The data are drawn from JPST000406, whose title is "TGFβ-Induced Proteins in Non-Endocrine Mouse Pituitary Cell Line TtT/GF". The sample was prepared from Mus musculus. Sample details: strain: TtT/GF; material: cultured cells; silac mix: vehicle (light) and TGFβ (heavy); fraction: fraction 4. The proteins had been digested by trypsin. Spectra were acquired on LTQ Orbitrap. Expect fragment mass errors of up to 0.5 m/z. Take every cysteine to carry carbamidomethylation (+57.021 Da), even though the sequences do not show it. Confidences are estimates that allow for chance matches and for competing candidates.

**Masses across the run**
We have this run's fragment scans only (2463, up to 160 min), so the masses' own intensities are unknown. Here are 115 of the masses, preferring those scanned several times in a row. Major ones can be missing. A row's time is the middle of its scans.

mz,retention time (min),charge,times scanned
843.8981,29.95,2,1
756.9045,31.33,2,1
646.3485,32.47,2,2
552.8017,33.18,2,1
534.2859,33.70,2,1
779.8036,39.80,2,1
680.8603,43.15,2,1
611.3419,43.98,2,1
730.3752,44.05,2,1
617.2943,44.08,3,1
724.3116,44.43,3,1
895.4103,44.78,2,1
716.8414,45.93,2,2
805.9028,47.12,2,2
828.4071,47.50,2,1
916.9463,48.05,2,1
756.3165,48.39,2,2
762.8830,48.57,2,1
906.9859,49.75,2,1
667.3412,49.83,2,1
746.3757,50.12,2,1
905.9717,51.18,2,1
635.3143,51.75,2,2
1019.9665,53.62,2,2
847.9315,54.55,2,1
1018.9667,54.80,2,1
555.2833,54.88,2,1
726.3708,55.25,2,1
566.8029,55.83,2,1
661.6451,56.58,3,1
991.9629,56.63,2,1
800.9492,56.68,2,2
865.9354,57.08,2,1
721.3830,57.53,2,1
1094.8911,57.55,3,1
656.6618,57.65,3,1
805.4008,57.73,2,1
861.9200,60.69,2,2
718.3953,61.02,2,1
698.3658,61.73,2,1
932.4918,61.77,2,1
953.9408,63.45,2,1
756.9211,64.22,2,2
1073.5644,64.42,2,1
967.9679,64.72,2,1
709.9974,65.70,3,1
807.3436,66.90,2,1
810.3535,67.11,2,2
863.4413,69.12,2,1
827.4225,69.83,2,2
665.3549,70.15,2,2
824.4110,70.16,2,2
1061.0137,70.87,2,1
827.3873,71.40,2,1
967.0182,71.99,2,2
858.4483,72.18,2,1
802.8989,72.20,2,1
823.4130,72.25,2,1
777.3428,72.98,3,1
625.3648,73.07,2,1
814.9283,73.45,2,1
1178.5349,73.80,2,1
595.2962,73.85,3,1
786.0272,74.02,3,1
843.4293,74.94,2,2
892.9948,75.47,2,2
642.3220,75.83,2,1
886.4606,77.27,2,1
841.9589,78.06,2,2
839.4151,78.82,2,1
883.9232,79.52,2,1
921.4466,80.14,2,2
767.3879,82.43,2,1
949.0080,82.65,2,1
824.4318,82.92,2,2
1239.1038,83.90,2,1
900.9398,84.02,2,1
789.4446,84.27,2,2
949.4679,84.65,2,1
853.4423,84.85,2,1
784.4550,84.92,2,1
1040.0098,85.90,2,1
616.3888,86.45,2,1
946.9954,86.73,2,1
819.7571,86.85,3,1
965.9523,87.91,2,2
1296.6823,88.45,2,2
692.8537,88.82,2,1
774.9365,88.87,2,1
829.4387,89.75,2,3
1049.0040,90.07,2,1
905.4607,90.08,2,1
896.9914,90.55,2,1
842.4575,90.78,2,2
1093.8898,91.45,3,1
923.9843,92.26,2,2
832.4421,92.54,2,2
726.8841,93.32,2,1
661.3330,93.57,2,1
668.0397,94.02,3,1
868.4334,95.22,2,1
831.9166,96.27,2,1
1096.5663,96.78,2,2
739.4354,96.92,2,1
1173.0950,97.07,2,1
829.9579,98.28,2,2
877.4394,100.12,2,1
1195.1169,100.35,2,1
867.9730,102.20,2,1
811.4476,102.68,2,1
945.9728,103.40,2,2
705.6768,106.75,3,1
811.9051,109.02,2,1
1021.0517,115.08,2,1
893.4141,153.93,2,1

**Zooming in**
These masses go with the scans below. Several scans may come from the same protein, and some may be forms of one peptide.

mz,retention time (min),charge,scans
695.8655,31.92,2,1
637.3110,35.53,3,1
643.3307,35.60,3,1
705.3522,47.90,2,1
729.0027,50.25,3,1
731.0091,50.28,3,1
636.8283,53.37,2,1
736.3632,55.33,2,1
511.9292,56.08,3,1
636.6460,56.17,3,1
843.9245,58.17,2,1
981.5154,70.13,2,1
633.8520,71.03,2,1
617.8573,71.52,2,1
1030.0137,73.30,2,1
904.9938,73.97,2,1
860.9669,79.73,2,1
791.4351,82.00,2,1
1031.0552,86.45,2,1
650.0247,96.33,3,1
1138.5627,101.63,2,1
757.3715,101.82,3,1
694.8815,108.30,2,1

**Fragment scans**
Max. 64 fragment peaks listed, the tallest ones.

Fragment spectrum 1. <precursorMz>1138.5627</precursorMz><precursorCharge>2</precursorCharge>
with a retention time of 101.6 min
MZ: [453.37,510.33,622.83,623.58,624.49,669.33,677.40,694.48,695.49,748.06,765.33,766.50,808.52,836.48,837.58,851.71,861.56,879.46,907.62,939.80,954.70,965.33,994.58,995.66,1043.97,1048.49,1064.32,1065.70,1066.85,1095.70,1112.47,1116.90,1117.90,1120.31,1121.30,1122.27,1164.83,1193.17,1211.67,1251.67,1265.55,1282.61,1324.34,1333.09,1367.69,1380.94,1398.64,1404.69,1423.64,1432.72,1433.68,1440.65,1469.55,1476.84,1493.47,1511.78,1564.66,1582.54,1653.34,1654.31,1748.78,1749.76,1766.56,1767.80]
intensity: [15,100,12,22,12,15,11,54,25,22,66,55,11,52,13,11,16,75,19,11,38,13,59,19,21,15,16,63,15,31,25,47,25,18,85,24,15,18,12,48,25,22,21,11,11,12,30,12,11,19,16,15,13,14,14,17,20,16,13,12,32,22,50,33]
What each peak is: 510.33 = y_4 | 677.40 = y_6-NH3 | 694.48 = y_6 | 695.49 = y_6 isotope | 765.33 = y_7 | 836.48 = y_8 | 837.58 = y_8 isotope | 907.62 = y_9 | 994.58 = y_10 | 995.66 = y_10 isotope | 1065.70 = y_11 | 1066.85 = y_11 isotope | 1112.47 = b_10 | 1211.67 = b_11 | 1251.67 = y_13 | 1265.55 = b_12-NH3 | 1282.61 = b_12 | 1398.64 = y_14 | 1423.64 = b_14-NH3 | 1440.65 = b_14 | 1511.78 = b_15 | 1564.66 = b_16-H2O | 1748.78 = b_18-H2O | 1749.76 = b_18-H2O isotope
Potential peptides:
* NFESLSEAFSVASAAAALSQNR[Label:13C(6)]: very high, 99%
Source protein: Dolichyl-diphosphooligosaccharide--protein glycosyltransferase subunit 2 (Rpn2, Q9DBG6)

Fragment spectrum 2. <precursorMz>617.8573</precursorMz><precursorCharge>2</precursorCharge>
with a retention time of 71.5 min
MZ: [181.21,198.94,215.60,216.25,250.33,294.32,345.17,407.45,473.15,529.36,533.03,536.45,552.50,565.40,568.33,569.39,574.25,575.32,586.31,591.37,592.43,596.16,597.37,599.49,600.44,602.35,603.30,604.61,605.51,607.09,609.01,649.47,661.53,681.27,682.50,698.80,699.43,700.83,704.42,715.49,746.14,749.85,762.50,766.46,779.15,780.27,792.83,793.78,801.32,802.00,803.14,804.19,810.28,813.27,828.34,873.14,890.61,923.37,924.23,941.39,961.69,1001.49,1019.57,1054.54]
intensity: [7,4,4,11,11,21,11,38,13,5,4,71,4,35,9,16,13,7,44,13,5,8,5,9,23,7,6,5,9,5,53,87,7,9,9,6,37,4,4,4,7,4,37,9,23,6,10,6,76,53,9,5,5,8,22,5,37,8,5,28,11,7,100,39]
What each peak is: 181.21 = y_1 | 198.94 = b_2-NH3 | 216.25 = b_2 | 294.32 = y_2 | 345.17 = b_3 | 407.45 = y_3 | 473.15 = b_4 | 536.45 = y_4 | 568.33 = b_5-H2O | 569.39 = b_5-NH3 | 574.25 = y_9 2+ | 586.31 = b_5 | 609.01 = parent-H2O 2+ | 649.47 = y_5 | 681.27 = b_6-H2O | 699.43 = b_6 | 762.50 = y_6 | 810.28 = b_7-H2O | 828.34 = b_7 | 890.61 = y_7 | 923.37 = b_8-H2O | 924.23 = b_8-H2O isotope | 941.39 = b_8 | 1001.49 = y_8-H2O | 1019.57 = y_8 | 1054.54 = b_9
Potential peptides:
* SQEQILEILR[Label:13C(6)]: very high, 99%
Source protein: Nucleoprotein TPR (Tpr, F6ZDS4)

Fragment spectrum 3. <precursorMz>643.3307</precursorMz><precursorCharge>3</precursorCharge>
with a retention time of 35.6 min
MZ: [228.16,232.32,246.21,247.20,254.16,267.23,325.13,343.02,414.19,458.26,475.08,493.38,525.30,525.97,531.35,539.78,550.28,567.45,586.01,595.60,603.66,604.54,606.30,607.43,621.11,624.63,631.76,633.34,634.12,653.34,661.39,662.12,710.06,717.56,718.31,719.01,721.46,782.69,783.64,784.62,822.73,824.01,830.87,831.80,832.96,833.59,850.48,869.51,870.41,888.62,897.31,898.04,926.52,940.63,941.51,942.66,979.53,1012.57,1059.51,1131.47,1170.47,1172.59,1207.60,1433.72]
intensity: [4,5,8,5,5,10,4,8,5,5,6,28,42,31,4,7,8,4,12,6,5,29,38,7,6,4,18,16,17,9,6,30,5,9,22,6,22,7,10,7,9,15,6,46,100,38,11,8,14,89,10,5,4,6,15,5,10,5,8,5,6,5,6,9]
What each peak is: 246.21 = b_2-H2O | 267.23 = y_2 | 493.38 = y_4 | 539.78 = b_9 2+ | 604.54 = b_10 2+ or y_10 2+ | 606.30 = y_5 | 607.43 = y_5 isotope | 662.12 = b_11 2+ | 717.56 = y_12 2+ | 718.31 = b_12 2+ | 721.46 = y_6 or b_6 | 822.73 = b_14-H2O 2+ | 824.01 = y_14-H2O 2+ | 831.80 = b_14 2+ | 832.96 = y_14 2+ | 850.48 = y_7 | 888.62 = b_15 2+ | 897.31 = y_15 2+ | 979.53 = y_8 | 1433.72 = y_12
Potential peptides:
* K[Label:13C(6)]EPK[Label:13C(6)]PEPMEEDLPENK[Label:13C(6)]: very high, 99%
Source protein: Stress-induced-phosphoprotein 1 (Stip1, Q60864)

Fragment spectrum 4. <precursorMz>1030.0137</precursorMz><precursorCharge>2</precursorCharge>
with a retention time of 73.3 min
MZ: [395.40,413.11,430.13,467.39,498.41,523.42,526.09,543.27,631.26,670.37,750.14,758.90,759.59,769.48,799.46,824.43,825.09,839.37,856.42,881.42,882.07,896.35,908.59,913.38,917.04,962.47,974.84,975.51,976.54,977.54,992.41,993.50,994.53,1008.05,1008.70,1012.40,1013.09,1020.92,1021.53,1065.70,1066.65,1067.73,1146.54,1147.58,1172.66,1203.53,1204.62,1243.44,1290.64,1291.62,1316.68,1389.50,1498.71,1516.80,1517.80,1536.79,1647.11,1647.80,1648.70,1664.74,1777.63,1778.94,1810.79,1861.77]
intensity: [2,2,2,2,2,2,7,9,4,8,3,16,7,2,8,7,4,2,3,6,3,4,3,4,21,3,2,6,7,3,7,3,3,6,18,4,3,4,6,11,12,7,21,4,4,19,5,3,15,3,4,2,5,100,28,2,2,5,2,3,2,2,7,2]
What each peak is: 523.42 = y_4 | 543.27 = b_5 | 670.37 = y_5 | 758.90 = y_13 2+ | 769.48 = b_7 | 799.46 = y_6 | 824.43 = y_14 2+ | 839.37 = b_8-NH3 | 856.42 = b_8 | 881.42 = y_15 2+ | 896.35 = b_9-NH3 | 913.38 = b_9 | 917.04 = y_16 2+ | 962.47 = y_7 | 992.41 = b_10-H2O | 1146.54 = y_9 | 1147.58 = y_9 isotope | 1203.53 = y_10 | 1204.62 = y_10 isotope | 1290.64 = y_11 | 1291.62 = y_11 isotope | 1389.50 = b_13 | 1498.71 = y_13-H2O | 1516.80 = y_13 | 1517.80 = y_13 isotope | 1536.79 = b_14 | 1664.74 = b_15 | 1861.77 = b_17-NH3
Potential peptides:
* LIANMPESGPSYEFQLTR[Label:13C(6)]: very high, 99%
Source protein: ERO1-like protein alpha (Ero1a, Q8R180)

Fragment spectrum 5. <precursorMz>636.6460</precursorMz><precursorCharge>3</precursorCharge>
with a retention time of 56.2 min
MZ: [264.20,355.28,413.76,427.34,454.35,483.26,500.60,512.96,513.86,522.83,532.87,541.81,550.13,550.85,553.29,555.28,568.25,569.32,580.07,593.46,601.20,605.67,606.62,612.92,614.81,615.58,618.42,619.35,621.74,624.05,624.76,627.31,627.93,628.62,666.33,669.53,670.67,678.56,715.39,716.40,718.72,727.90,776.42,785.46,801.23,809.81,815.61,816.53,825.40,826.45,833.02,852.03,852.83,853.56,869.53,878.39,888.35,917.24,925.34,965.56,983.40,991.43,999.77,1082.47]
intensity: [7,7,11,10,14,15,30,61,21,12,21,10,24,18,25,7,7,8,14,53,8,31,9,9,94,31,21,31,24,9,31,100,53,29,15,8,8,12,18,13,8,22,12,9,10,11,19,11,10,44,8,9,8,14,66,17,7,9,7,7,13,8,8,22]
What each peak is: 413.76 = y_7 2+ | 454.35 = y_4 | 483.26 = b_9-H2O 2+ | 532.87 = b_10-H2O 2+ | 541.81 = b_10 2+ | 553.29 = y_5 | 612.92 = b_11-H2O 2+ | 614.81 = y_11 2+ | 621.74 = b_11 2+ | 666.33 = y_6 | 669.53 = b_12-H2O 2+ | 678.56 = b_12 2+ | 727.90 = b_13 2+ | 776.42 = y_14 2+ or b_14-H2O 2+ | 785.46 = b_14 2+ | 826.45 = y_7 | 869.53 = y_15 2+ | 878.39 = b_16 2+ | 925.34 = y_8 | 965.56 = b_9-H2O | 983.40 = b_9 | 1082.47 = b_10
Potential peptides:
* VAWVSHDSTVCLVDADK[Label:13C(6)]: very high, 99%
Source protein: Actin-related protein 2/3 complex subunit 1B (Arpc1b, Q9WV32)

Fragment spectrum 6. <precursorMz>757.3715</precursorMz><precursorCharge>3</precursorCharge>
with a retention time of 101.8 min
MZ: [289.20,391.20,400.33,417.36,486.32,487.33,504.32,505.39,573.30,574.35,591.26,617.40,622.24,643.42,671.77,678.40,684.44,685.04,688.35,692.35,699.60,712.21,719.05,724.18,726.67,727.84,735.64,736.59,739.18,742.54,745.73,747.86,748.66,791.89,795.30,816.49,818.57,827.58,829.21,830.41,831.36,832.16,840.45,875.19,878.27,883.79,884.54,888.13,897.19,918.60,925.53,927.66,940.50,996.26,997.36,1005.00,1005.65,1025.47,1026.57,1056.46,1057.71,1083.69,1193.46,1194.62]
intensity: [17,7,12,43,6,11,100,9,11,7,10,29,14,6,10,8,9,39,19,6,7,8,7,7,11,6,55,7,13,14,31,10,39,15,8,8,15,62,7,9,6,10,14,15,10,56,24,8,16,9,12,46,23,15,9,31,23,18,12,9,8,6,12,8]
Against scan 1, this peptide measures about 6.02 Da lighter. Moved by the same mass: scan 1's y_4 to 504.32, y_6 to 688.35, y_8 to 830.41.
What each peak is: 289.20 = y_2 | 391.20 = b_3 | 417.36 = y_3 | 486.32 = y_4-H2O | 504.32 = y_4 | 505.39 = y_4 isotope | 573.30 = b_5-H2O | 591.26 = b_5 | 617.40 = y_5 | 678.40 = b_6 | 688.35 = y_6 | 791.89 = b_16 2+ | 818.57 = b_17-H2O 2+ | 827.58 = b_17 2+ | 830.41 = y_8 | 840.45 = y_17 2+ | 875.19 = b_18-H2O 2+ | 883.79 = b_18 2+ | 888.13 = y_18-H2O 2+ | 897.19 = y_18 2+ | 918.60 = b_19-H2O 2+ | 927.66 = b_19 2+ | 940.50 = y_19 2+ | 1005.00 = y_20 2+ | 1025.47 = b_9 | 1026.57 = b_9 isotope
Potential peptides:
* NFESLSEAFSVASAAAALSQNR: very high, 99%
Source protein: Dolichyl-diphosphooligosaccharide--protein glycosyltransferase subunit 2 (Rpn2, Q9DBG6)

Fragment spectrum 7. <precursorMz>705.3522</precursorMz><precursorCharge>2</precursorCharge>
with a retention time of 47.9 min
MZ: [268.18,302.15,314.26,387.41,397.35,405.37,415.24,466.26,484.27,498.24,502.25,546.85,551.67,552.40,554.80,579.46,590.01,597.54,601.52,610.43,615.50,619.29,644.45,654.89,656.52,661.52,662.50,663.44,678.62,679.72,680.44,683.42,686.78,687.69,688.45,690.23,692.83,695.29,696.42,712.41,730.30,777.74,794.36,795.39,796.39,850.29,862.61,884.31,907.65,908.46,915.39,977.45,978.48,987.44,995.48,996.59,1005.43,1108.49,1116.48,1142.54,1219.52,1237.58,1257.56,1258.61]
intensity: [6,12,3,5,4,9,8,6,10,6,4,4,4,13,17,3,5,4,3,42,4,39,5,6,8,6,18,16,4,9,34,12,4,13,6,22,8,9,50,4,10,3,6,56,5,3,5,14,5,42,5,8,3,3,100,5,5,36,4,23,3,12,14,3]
What each peak is: 268.18 = y_2 | 302.15 = b_3 | 397.35 = b_4-H2O | 405.37 = y_3 | 415.24 = b_4 | 484.27 = b_5-H2O | 498.24 = y_8 2+ | 502.25 = b_5 | 552.40 = y_4 | 554.80 = y_9 2+ | 610.43 = y_10-H2O 2+ | 619.29 = y_10 2+ | 654.89 = y_11 2+ | 680.44 = y_5 | 696.42 = parent-H2O 2+ | 712.41 = b_7-H2O | 730.30 = b_7 | 795.39 = y_6 | 796.39 = y_6 isotope | 908.46 = y_7 | 987.44 = b_9-H2O | 995.48 = y_8 | 996.59 = y_8 isotope | 1005.43 = b_9 | 1108.49 = y_9 | 1142.54 = b_10 | 1219.52 = y_10-H2O | 1237.58 = y_10 | 1257.56 = b_11 | 1258.61 = b_11 isotope
Potential peptides:
* TAELSLDQFHDK[Label:13C(6)]: very high, 99%
Source protein: Calnexin (Canx, P35564)

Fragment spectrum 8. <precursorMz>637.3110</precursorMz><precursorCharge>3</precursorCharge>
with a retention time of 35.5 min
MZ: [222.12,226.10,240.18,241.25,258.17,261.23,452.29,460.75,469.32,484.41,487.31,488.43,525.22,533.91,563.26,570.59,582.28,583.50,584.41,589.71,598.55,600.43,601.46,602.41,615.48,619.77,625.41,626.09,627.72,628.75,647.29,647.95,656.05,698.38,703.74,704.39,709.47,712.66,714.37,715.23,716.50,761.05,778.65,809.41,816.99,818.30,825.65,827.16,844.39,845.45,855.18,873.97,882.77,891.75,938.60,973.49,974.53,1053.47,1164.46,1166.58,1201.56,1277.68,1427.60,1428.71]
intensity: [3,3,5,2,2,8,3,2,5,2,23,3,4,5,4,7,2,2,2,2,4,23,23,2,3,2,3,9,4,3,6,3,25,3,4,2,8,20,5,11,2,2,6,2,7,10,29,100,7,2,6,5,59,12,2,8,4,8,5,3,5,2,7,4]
What each peak is: 240.18 = b_2-H2O | 258.17 = b_2 | 261.23 = y_2 | 487.31 = y_4 | 488.43 = y_4 isotope | 533.91 = b_9 2+ | 598.55 = b_10 2+ | 600.43 = y_5 | 601.46 = y_10 2+ | 656.05 = b_11 2+ | 698.38 = y_6-NH3 | 709.47 = b_6 | 712.66 = b_12 2+ | 714.37 = y_12 2+ | 715.23 = y_6 | 778.65 = y_13 2+ | 818.30 = y_14-H2O 2+ or y_14-NH3 2+ | 825.65 = b_14 2+ | 827.16 = y_14 2+ | 844.39 = y_7 | 845.45 = y_7 isotope | 882.77 = b_15 2+ | 891.75 = y_15 2+ | 973.49 = y_8 | 974.53 = y_8 isotope | 1201.56 = y_10 | 1427.60 = y_12 | 1428.71 = y_12 isotope
Potential peptides:
* KEPKPEPMEEDLPENK: very high, 99%
Source protein: Stress-induced-phosphoprotein 1 (Stip1, Q60864)

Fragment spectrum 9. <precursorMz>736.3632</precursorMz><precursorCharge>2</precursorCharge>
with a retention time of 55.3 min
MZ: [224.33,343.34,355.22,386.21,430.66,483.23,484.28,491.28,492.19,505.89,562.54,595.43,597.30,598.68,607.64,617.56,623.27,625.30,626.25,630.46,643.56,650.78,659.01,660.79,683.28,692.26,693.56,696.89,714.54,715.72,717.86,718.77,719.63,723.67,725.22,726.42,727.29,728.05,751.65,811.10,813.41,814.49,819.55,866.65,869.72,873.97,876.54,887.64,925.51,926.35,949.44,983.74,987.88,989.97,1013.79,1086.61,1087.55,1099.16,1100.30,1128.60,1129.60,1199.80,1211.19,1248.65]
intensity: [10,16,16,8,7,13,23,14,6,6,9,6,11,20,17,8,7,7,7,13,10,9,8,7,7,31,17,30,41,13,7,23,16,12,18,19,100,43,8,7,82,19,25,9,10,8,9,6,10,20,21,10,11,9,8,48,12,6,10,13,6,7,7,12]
What each peak is: 224.33 = y_2 | 355.22 = y_3 | 386.21 = b_4 | 484.28 = y_4 | 597.30 = y_5 | 643.56 = y_11 2+ | 726.42 = y_6 | 727.29 = parent-H2O 2+ | 813.41 = y_7 | 814.49 = y_7 isotope | 1086.61 = y_9 | 1087.55 = y_9 isotope | 1248.65 = b_11
Potential peptides:
* VSAQCLSEIEMAK[Label:13C(6)]: very high, 99%
Source protein: Flotillin-1 (Flot1, O08917)

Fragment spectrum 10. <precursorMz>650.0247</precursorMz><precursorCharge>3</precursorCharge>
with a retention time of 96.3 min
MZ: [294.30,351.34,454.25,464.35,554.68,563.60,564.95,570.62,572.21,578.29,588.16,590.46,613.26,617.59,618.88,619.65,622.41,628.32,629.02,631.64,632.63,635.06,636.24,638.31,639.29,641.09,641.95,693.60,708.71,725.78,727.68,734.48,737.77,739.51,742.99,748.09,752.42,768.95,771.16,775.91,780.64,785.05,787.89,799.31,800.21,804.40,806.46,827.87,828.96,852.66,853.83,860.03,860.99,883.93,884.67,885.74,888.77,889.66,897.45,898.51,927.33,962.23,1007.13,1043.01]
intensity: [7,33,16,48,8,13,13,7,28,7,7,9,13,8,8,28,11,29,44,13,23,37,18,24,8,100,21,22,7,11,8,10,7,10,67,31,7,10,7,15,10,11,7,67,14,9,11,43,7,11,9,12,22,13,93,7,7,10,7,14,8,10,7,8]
What each peak is: 294.30 = y_2 | 351.34 = y_3 | 454.25 = b_4 | 464.35 = y_4 | 563.60 = y_5 | 572.21 = b_10 2+ | 629.02 = b_11 2+ | 638.31 = b_6-NH3 or y_11-H2O 2+ | 693.60 = b_12 2+ | 742.99 = b_13 2+ | 748.09 = y_13 2+ | 799.31 = b_14 2+ | 804.40 = y_14 2+ | 806.46 = y_7 | 827.87 = b_15 2+ | 860.99 = y_15 2+ | 884.67 = b_16 2+
Potential peptides:
* LNIISNLDCVNEVIGIR[Label:13C(6)]: very high, 99%
Source protein: Serine/threonine-protein phosphatase 2A 65 kDa regulatory subunit A alpha isoform (Ppp2r1a, Q76MZ3) (or a close relative)

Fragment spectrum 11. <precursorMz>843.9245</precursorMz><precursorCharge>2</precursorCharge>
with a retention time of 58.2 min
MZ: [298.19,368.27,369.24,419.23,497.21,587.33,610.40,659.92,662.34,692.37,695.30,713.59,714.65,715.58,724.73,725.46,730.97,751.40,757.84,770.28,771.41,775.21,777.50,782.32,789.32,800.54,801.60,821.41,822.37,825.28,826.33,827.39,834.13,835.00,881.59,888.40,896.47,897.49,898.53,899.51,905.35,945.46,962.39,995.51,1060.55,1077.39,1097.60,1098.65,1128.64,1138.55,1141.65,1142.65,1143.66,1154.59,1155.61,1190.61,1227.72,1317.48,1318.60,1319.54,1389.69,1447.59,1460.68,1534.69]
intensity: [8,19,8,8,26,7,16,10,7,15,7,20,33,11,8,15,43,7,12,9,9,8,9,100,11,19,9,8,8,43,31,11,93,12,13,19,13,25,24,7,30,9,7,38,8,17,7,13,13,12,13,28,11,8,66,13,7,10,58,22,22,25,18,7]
What each peak is: 298.19 = b_3 | 368.27 = y_4 | 497.21 = y_5 | 610.40 = y_6 | 659.92 = y_12 2+ | 692.37 = b_6 | 695.30 = y_13 2+ | 725.46 = y_7 | 730.97 = y_14 2+ | 782.32 = y_8 | 789.32 = b_7-NH3 | 881.59 = y_9 | 888.40 = b_8-NH3 | 905.35 = b_8 | 945.46 = b_9-NH3 | 962.39 = b_9 | 995.51 = y_10 | 1060.55 = b_10-NH3 | 1077.39 = b_10 | 1138.55 = y_11-NH3 | 1155.61 = y_11 | 1190.61 = b_11 | 1318.60 = y_12 | 1389.69 = y_13 | 1447.59 = b_14 | 1460.68 = y_14 | 1534.69 = b_15
Potential peptides:
* LIAAYCNVGDIEGASK[Label:13C(6)]: very high, 99%
Source protein: Leucine-rich PPR motif-containing protein, mitochondrial (Lrpprc, Q6PB66)

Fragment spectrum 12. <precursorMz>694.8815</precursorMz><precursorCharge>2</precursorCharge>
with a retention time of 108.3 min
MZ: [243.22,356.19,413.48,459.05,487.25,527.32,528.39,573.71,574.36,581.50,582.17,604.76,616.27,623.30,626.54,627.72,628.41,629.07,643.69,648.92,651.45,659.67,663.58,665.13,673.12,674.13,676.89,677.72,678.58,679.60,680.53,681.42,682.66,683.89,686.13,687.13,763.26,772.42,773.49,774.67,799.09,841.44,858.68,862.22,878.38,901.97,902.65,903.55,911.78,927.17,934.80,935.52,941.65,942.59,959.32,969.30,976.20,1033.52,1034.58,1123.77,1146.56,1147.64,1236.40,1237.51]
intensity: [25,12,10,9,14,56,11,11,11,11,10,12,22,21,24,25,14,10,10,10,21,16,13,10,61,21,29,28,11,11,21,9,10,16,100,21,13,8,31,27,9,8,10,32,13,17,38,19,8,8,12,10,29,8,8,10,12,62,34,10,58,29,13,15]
What each peak is: 243.22 = b_2 | 356.19 = b_3 | 413.48 = y_3 | 487.25 = b_4 | 527.32 = y_4 | 528.39 = y_4 isotope | 616.27 = b_5 | 626.54 = y_5 | 686.13 = parent-H2O 2+ | 763.26 = b_6 | 773.49 = y_6 | 862.22 = b_7 | 902.65 = y_7 | 903.55 = y_7 isotope | 959.32 = b_8-NH3 | 1033.52 = y_8 | 1034.58 = y_8 isotope | 1146.56 = y_9 | 1147.64 = y_9 isotope
Potential peptides:
* LEIMEFVNFLK[Label:13C(6)]: very high, 99%
Source protein: Mitochondrial inner membrane m-AAA protease component AFG3L1 (Afg3l1, Q920A7) (or a close relative)

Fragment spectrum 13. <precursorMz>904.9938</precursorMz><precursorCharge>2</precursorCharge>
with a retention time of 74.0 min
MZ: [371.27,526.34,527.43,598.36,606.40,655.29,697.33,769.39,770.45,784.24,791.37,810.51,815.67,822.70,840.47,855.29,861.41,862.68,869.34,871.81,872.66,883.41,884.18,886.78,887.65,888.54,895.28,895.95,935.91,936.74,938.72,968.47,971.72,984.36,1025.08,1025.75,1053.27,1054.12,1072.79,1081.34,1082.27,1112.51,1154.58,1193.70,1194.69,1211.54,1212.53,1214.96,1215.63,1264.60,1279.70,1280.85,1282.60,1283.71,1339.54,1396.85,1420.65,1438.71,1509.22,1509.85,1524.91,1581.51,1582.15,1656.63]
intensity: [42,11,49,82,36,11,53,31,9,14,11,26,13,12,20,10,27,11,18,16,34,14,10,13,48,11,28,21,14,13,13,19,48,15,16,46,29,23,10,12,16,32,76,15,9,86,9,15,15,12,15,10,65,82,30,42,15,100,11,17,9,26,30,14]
What each peak is: 371.27 = y_3 | 526.34 = b_6 | 527.43 = y_5 | 598.36 = y_6 | 655.29 = b_7 | 697.33 = y_7 | 784.24 = b_8 | 791.37 = y_16 2+ | 810.51 = y_8 | 895.95 = parent-H2O 2+ | 938.72 = y_9 | 1025.75 = y_10 | 1112.51 = b_11 | 1154.58 = y_11 | 1193.70 = b_12-H2O | 1194.69 = b_12-H2O isotope | 1211.54 = b_12 | 1212.53 = b_12 isotope | 1264.60 = b_13-H2O | 1282.60 = b_13 | 1283.71 = y_12 | 1339.54 = b_14 | 1396.85 = y_13 | 1420.65 = b_15-H2O | 1438.71 = b_15 | 1509.85 = b_16 | 1524.91 = y_15
Potential peptides:
* VQGGALEESQLVAGVAFK[Label:13C(6)]: very high, 99%
Source protein: T-complex protein 1 subunit eta (Cct7, P80313)

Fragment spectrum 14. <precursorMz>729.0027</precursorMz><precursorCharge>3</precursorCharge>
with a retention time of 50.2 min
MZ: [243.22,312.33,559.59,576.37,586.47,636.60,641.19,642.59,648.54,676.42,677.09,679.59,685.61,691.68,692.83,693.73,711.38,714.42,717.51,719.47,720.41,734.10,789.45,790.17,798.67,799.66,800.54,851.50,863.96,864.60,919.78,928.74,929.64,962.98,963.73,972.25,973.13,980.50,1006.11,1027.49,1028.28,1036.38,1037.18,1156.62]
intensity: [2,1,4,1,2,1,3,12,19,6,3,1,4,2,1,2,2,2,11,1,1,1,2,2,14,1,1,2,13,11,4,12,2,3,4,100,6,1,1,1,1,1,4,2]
What each peak is: 559.59 = y_9 2+ | 641.19 = y_10 2+ | 642.59 = y_16-H2O 3+ | 648.54 = y_16 3+ | 676.42 = y_11 2+ | 714.42 = y_6 | 798.67 = y_13 2+ | 863.96 = y_14 2+ | 928.74 = y_15 2+ | 962.98 = y_16-H2O 2+ | 972.25 = y_16 2+
Potential peptides:
* LESEMEDAYHEHQANLLR: very high, 99%
Source protein: Splicing factor, proline- and glutamine-rich (Sfpq, Q8VIJ6)

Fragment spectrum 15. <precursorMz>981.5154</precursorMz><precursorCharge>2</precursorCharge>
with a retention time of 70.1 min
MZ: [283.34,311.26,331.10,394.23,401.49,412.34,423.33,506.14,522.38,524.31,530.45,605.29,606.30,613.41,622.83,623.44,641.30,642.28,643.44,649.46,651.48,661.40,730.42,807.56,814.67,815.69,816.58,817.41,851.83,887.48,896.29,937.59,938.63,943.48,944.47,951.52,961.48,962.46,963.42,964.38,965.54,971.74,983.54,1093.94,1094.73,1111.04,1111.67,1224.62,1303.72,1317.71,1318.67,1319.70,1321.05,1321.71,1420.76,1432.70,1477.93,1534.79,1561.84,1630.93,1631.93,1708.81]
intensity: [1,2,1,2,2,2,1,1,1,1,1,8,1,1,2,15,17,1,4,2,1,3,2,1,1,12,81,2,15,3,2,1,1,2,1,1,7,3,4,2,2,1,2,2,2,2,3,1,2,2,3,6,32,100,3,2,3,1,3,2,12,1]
What each peak is: 623.44 = b_8-H2O | 641.30 = b_8 | 642.28 = b_8 isotope | 643.44 = y_5 | 661.40 = y_11 2+ | 816.58 = y_15 2+ | 851.83 = y_16 2+ | 887.48 = y_17 2+ | 961.48 = b_11-H2O | 983.54 = y_8 | 1111.67 = y_9 | 1303.72 = y_11-H2O | 1319.70 = b_14 | 1321.71 = y_11 | 1420.76 = y_12 | 1477.93 = y_13 | 1561.84 = b_16 | 1631.93 = y_15
Potential peptides:
* TSAAPGGVPLQPQDLEFTK[Label:13C(6)]: very high, 99%
Source protein: Cytochrome b-c1 complex subunit 2, mitochondrial (Uqcrc2, Q9DB77)

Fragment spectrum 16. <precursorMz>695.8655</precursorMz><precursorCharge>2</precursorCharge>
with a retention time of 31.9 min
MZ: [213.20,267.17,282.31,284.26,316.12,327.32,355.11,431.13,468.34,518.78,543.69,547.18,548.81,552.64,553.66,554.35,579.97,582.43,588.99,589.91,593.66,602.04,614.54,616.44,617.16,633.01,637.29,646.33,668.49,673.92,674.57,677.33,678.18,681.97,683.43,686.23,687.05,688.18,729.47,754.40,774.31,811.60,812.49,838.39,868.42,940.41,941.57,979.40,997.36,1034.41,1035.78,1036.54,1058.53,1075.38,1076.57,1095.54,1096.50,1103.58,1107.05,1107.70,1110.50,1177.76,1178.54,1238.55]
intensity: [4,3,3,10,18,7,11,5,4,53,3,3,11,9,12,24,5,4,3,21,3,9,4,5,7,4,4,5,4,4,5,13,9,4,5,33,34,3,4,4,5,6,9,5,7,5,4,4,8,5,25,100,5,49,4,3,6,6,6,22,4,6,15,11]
What each peak is: 213.20 = b_2 | 284.26 = b_3 | 327.32 = a_4 | 355.11 = b_4 | 518.78 = y_9 2+ | 554.35 = y_10 2+ | 589.91 = y_11 2+ | 646.33 = y_12 2+ | 687.05 = parent-H2O 2+ | 811.60 = y_7 | 838.39 = b_8 | 1036.54 = y_9 | 1107.70 = y_10 | 1110.50 = b_11 | 1178.54 = y_11 | 1238.55 = b_12
Potential peptides:
* VLAAPQEESNAQK[Label:13C(6)]: very high, 99%
Source protein: Lipid droplet-associated hydrolase (Ldah, Q8BVA5)

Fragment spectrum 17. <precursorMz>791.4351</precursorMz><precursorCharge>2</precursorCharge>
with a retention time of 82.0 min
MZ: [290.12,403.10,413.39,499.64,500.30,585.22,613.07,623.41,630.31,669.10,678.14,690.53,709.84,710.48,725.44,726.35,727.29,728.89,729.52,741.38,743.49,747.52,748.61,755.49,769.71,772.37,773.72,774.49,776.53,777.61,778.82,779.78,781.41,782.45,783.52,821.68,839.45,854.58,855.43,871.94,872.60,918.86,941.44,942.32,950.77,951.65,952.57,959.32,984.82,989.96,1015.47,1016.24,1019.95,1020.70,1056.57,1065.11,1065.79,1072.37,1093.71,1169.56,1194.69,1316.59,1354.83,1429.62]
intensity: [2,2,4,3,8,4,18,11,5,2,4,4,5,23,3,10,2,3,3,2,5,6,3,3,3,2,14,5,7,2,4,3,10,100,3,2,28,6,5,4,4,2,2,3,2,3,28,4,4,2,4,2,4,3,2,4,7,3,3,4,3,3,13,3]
What each peak is: 413.39 = y_3 | 500.30 = b_4-NH3 | 613.07 = b_5-NH3 | 623.41 = y_5 | 630.31 = b_5 | 710.48 = y_6 | 725.44 = b_6-H2O | 726.35 = b_6-NH3 | 727.29 = b_6-NH3 isotope | 743.49 = b_6 | 782.45 = parent-H2O 2+ | 839.45 = y_7 | 854.58 = b_7-H2O | 872.60 = b_7 | 941.44 = b_8-H2O | 952.57 = y_8 | 959.32 = b_8 | 1056.57 = b_9 | 1065.79 = y_9 | 1169.56 = b_10 | 1194.69 = y_10 | 1316.59 = b_11 | 1354.83 = y_11 | 1429.62 = b_12
Potential peptides:
* QVCEIIESPLFLK[Label:13C(6)]: very high, 99%
Source protein: COP9 signalosome complex subunit 6 (Cops6, O88545)

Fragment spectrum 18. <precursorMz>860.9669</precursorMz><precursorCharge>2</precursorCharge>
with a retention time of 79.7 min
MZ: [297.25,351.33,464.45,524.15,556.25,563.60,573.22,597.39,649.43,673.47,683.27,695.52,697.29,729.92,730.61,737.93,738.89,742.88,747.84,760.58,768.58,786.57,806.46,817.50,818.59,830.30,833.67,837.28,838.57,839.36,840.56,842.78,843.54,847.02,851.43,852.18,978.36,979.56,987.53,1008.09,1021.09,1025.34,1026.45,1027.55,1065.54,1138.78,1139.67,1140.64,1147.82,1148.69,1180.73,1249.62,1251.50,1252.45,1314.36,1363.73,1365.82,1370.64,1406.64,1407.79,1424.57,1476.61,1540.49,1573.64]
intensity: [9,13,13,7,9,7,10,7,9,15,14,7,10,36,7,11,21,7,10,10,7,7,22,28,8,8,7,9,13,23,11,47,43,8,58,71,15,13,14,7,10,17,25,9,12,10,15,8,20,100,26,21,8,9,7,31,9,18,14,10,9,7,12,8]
Against scan 10, this peptide measures about 227.13 Da lighter. The peaks in common include scan 10's y_3, y_4, y_5, y_7 and y_13 2+.
What each peak is: 351.33 = y_3 | 464.45 = y_4 | 563.60 = y_5 | 695.52 = y_12-H2O 2+ | 747.84 = y_13 2+ | 806.46 = y_7 | 852.18 = parent-H2O 2+ | 1065.54 = y_9 | 1180.73 = y_10 | 1370.64 = b_12 | 1476.61 = y_13-H2O
Potential peptides:
* IISNLDCVNEVIGIR[Label:13C(6)]: very high, 99%
Source protein: Serine/threonine-protein phosphatase 2A 65 kDa regulatory subunit A alpha isoform (Ppp2r1a, Q76MZ3) (or a close relative)

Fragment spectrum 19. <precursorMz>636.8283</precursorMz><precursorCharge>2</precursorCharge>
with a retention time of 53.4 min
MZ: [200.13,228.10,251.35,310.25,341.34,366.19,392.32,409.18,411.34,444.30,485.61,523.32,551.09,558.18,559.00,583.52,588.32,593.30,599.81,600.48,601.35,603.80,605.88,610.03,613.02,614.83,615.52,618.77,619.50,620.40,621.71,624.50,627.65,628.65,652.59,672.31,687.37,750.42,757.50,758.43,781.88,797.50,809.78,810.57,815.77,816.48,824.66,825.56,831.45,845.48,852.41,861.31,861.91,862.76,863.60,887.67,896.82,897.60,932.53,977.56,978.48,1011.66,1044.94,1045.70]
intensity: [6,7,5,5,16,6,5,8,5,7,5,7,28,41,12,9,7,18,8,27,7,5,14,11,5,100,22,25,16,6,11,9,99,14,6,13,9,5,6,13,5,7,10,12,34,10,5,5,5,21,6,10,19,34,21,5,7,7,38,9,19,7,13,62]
What each peak is: 200.13 = a_2 | 228.10 = b_2 | 310.25 = y_2 | 341.34 = b_3 | 392.32 = y_3-NH3 | 409.18 = y_3 | 411.34 = b_4-NH3 | 523.32 = y_9 2+ | 627.65 = parent-H2O 2+ | 687.37 = y_5 | 758.43 = y_6 | 845.48 = y_7 | 932.53 = y_8 | 1045.70 = y_9
Potential peptides:
* NILSSADYVER[Label:13C(6)]: very high, 99%
Source protein: Syntaxin-4 (Stx4, P70452)

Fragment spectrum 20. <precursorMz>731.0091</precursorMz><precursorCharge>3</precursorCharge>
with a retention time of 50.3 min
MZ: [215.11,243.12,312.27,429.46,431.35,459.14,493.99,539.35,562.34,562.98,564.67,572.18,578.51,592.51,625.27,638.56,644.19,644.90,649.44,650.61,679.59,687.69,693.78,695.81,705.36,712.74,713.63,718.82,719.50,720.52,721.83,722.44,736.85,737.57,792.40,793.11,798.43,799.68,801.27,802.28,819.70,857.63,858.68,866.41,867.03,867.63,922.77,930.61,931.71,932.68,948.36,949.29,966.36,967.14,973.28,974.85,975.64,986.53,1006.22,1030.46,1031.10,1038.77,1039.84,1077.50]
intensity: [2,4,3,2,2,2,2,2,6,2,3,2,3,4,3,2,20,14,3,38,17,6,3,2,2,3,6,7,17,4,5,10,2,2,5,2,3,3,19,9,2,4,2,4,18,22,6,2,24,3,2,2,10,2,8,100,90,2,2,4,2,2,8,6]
Relative to scan 14, this peptide measures about 6.02 Da heavier. Moved by the same mass, divided by the ion's charge: scan 14's y_10 2+ to 644.19, y_11 2+ to 679.59, y_13 2+ to 801.27, y_14 2+ to 867.03, y_15 2+ to 931.71.
What each peak is: 243.12 = b_2 | 592.51 = y_5 | 644.19 = y_10 2+ | 650.61 = y_16 3+ | 679.59 = y_11 2+ | 719.50 = b_6 | 801.27 = y_13 2+ | 857.63 = y_7 | 858.68 = y_7 isotope | 867.03 = y_14 2+ | 931.71 = y_15 2+ | 966.36 = y_16-H2O 2+ or y_16-NH3 2+ | 974.85 = y_16 2+ | 1006.22 = b_17 2+
Potential peptides:
* LESEMEDAYHEHQANLLR[Label:13C(6)]: very high, 99%
Source protein: Splicing factor, proline- and glutamine-rich (Sfpq, Q8VIJ6)

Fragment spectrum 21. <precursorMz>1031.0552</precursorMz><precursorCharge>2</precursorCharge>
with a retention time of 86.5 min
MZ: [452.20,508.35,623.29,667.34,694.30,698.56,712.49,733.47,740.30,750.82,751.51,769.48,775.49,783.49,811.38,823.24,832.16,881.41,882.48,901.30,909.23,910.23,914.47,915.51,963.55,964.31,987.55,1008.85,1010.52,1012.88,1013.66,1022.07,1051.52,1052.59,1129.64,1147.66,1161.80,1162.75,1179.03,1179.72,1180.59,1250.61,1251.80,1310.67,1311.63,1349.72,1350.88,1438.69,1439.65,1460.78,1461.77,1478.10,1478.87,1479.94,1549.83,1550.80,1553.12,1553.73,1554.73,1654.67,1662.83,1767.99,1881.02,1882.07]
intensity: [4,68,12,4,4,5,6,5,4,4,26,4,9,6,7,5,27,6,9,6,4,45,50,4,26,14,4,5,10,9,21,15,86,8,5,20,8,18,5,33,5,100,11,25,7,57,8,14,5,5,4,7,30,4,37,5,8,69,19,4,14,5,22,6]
What each peak is: 508.35 = y_4 | 623.29 = y_5 | 694.30 = b_7-H2O | 712.49 = b_7 | 733.47 = y_6-H2O | 751.51 = y_6 | 775.49 = y_13 2+ | 783.49 = a_8 | 811.38 = b_8 | 832.16 = y_14 2+ | 881.41 = y_15 2+ | 882.48 = b_9 | 910.23 = y_16 2+ | 914.47 = y_7 | 915.51 = y_7 isotope | 1010.52 = b_10 | 1022.07 = parent-H2O 2+ | 1051.52 = y_8 | 1052.59 = y_8 isotope | 1129.64 = b_11-H2O | 1147.66 = b_11 | 1179.72 = y_9 | 1180.59 = y_9 isotope | 1250.61 = y_10 | 1251.80 = y_10 isotope | 1310.67 = b_12 | 1311.63 = b_12 isotope | 1349.72 = y_11 | 1350.88 = y_11 isotope | 1438.69 = b_13 | 1439.65 = b_13 isotope | 1460.78 = y_12-H2O | 1478.87 = y_12 | 1479.94 = y_12 isotope | 1549.83 = y_13 | 1550.80 = y_13 isotope | 1553.73 = b_14 | 1554.73 = b_14 isotope | 1654.67 = b_15 | 1662.83 = y_14 | 1767.99 = b_16 | 1881.02 = b_17 | 1882.07 = b_17 isotope
Potential peptides:
* LEGVLAEVAQHYQDTLIR[Label:13C(6)]: very high, 99%
Source protein: Ras GTPase-activating-like protein IQGAP1 (Iqgap1, Q9JKF1)

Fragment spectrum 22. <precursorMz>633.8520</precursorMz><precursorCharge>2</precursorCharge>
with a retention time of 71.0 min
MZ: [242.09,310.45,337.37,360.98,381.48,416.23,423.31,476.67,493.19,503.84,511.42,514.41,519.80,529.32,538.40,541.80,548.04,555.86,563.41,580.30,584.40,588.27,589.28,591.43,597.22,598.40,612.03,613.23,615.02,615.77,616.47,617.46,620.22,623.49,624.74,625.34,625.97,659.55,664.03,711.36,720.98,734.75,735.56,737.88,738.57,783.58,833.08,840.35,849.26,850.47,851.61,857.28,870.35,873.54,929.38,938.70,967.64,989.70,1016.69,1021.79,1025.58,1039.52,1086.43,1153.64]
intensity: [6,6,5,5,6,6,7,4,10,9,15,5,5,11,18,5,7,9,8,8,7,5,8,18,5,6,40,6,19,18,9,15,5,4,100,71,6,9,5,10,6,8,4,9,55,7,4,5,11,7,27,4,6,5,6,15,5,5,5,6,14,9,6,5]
What each peak is: 310.45 = y_2 | 416.23 = b_5 | 423.31 = y_3 | 511.42 = b_6-H2O | 529.32 = b_6 | 538.40 = y_4 | 624.74 = parent-H2O 2+ | 711.36 = b_8-H2O | 738.57 = y_6 | 851.61 = y_7 | 938.70 = y_8 | 1025.58 = y_9 | 1153.64 = y_11
Potential peptides:
* IGASSLLSDIER[Label:13C(6)]: very high, 99%
Source protein: Deoxyribose-phosphate aldolase (Dera, Q91YP3)

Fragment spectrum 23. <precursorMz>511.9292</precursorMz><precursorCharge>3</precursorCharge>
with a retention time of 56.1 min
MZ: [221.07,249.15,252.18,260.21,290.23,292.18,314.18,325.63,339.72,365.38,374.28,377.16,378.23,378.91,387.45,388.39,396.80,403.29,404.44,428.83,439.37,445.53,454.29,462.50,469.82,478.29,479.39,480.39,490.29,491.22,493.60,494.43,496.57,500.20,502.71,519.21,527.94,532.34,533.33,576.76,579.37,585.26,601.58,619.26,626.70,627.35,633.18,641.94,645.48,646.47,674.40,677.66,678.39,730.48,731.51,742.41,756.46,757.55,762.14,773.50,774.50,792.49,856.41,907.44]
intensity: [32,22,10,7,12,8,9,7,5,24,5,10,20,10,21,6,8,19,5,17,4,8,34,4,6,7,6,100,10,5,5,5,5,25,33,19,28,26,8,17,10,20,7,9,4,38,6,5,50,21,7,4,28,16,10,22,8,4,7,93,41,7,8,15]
What each peak is: 252.18 = y_2 | 290.23 = b_6 2+ | 314.18 = y_5 2+ | 339.72 = b_7 2+ | 365.38 = y_3 | 377.16 = b_4-H2O | 396.80 = b_8 2+ | 428.83 = y_7 2+ | 454.29 = b_9 2+ | 478.29 = y_8 2+ | 480.39 = y_4 | 490.29 = b_5-H2O | 527.94 = b_10 2+ | 576.76 = b_11-NH3 2+ or b_11-H2O 2+ | 579.37 = b_6 | 585.26 = b_11 2+ | 627.35 = y_5 | 641.94 = b_12 2+ | 674.40 = y_12 2+ | 678.39 = b_7 | 742.41 = y_6 | 792.49 = b_8 | 856.41 = y_7 | 907.44 = b_9
Potential peptides:
* GEAHLAVNDFDLAR[Label:13C(6)]: very high, 99%
Source protein: Peptidyl-prolyl cis-trans isomerase FKBP4 (Fkbp4, P30416)

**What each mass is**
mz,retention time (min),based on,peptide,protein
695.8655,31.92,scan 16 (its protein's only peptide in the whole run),VLAAPQEESNAQK[Label:13C(6)],Ldah (rests on one peptide)
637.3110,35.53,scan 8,KEPKPEPMEEDLPENK,Stip1
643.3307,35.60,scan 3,K[Label:13C(6)]EPK[Label:13C(6)]PEPMEEDLPENK[Label:13C(6)],Stip1
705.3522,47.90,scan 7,TAELSLDQFHDK[Label:13C(6)],Canx
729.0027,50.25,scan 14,LESEMEDAYHEHQANLLR,Sfpq
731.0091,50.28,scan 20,LESEMEDAYHEHQANLLR[Label:13C(6)],Sfpq
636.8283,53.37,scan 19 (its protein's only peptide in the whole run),NILSSADYVER[Label:13C(6)],Stx4 (rests on one peptide)
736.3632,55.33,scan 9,VSAQCLSEIEMAK[Label:13C(6)],Flot1
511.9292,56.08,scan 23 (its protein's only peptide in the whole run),GEAHLAVNDFDLAR[Label:13C(6)],Fkbp4 (rests on one peptide)
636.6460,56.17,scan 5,VAWVSHDSTVCLVDADK[Label:13C(6)],Arpc1b
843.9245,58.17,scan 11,LIAAYCNVGDIEGASK[Label:13C(6)],Lrpprc
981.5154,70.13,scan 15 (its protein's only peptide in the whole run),TSAAPGGVPLQPQDLEFTK[Label:13C(6)],Uqcrc2 (rests on one peptide)
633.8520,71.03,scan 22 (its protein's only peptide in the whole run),IGASSLLSDIER[Label:13C(6)],Dera (rests on one peptide)
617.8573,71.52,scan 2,SQEQILEILR[Label:13C(6)],Tpr
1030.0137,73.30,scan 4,LIANMPESGPSYEFQLTR[Label:13C(6)],Ero1a
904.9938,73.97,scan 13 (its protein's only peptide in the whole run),VQGGALEESQLVAGVAFK[Label:13C(6)],Cct7 (rests on one peptide)
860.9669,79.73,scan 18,IISNLDCVNEVIGIR[Label:13C(6)],Ppp2r1a (or a close relative)
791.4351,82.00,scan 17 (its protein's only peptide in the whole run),QVCEIIESPLFLK[Label:13C(6)],Cops6 (rests on one peptide)
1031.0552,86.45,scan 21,LEGVLAEVAQHYQDTLIR[Label:13C(6)],Iqgap1
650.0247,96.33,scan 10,LNIISNLDCVNEVIGIR[Label:13C(6)],Ppp2r1a (or a close relative)
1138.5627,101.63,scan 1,NFESLSEAFSVASAAAALSQNR[Label:13C(6)],Rpn2
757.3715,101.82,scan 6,NFESLSEAFSVASAAAALSQNR,Rpn2
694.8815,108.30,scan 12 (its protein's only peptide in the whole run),LEIMEFVNFLK[Label:13C(6)],Afg3l1 (or a close relative) (rests on one peptide)

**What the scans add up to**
- Scans 10 and 18: 2 peptides of Serine/threonine-protein phosphatase 2A 65 kDa regulatory subunit A alpha isoform (Ppp2r1a, Q76MZ3). These scans cover residues 382-398 of its 589 residues. Each could also come from a close relative.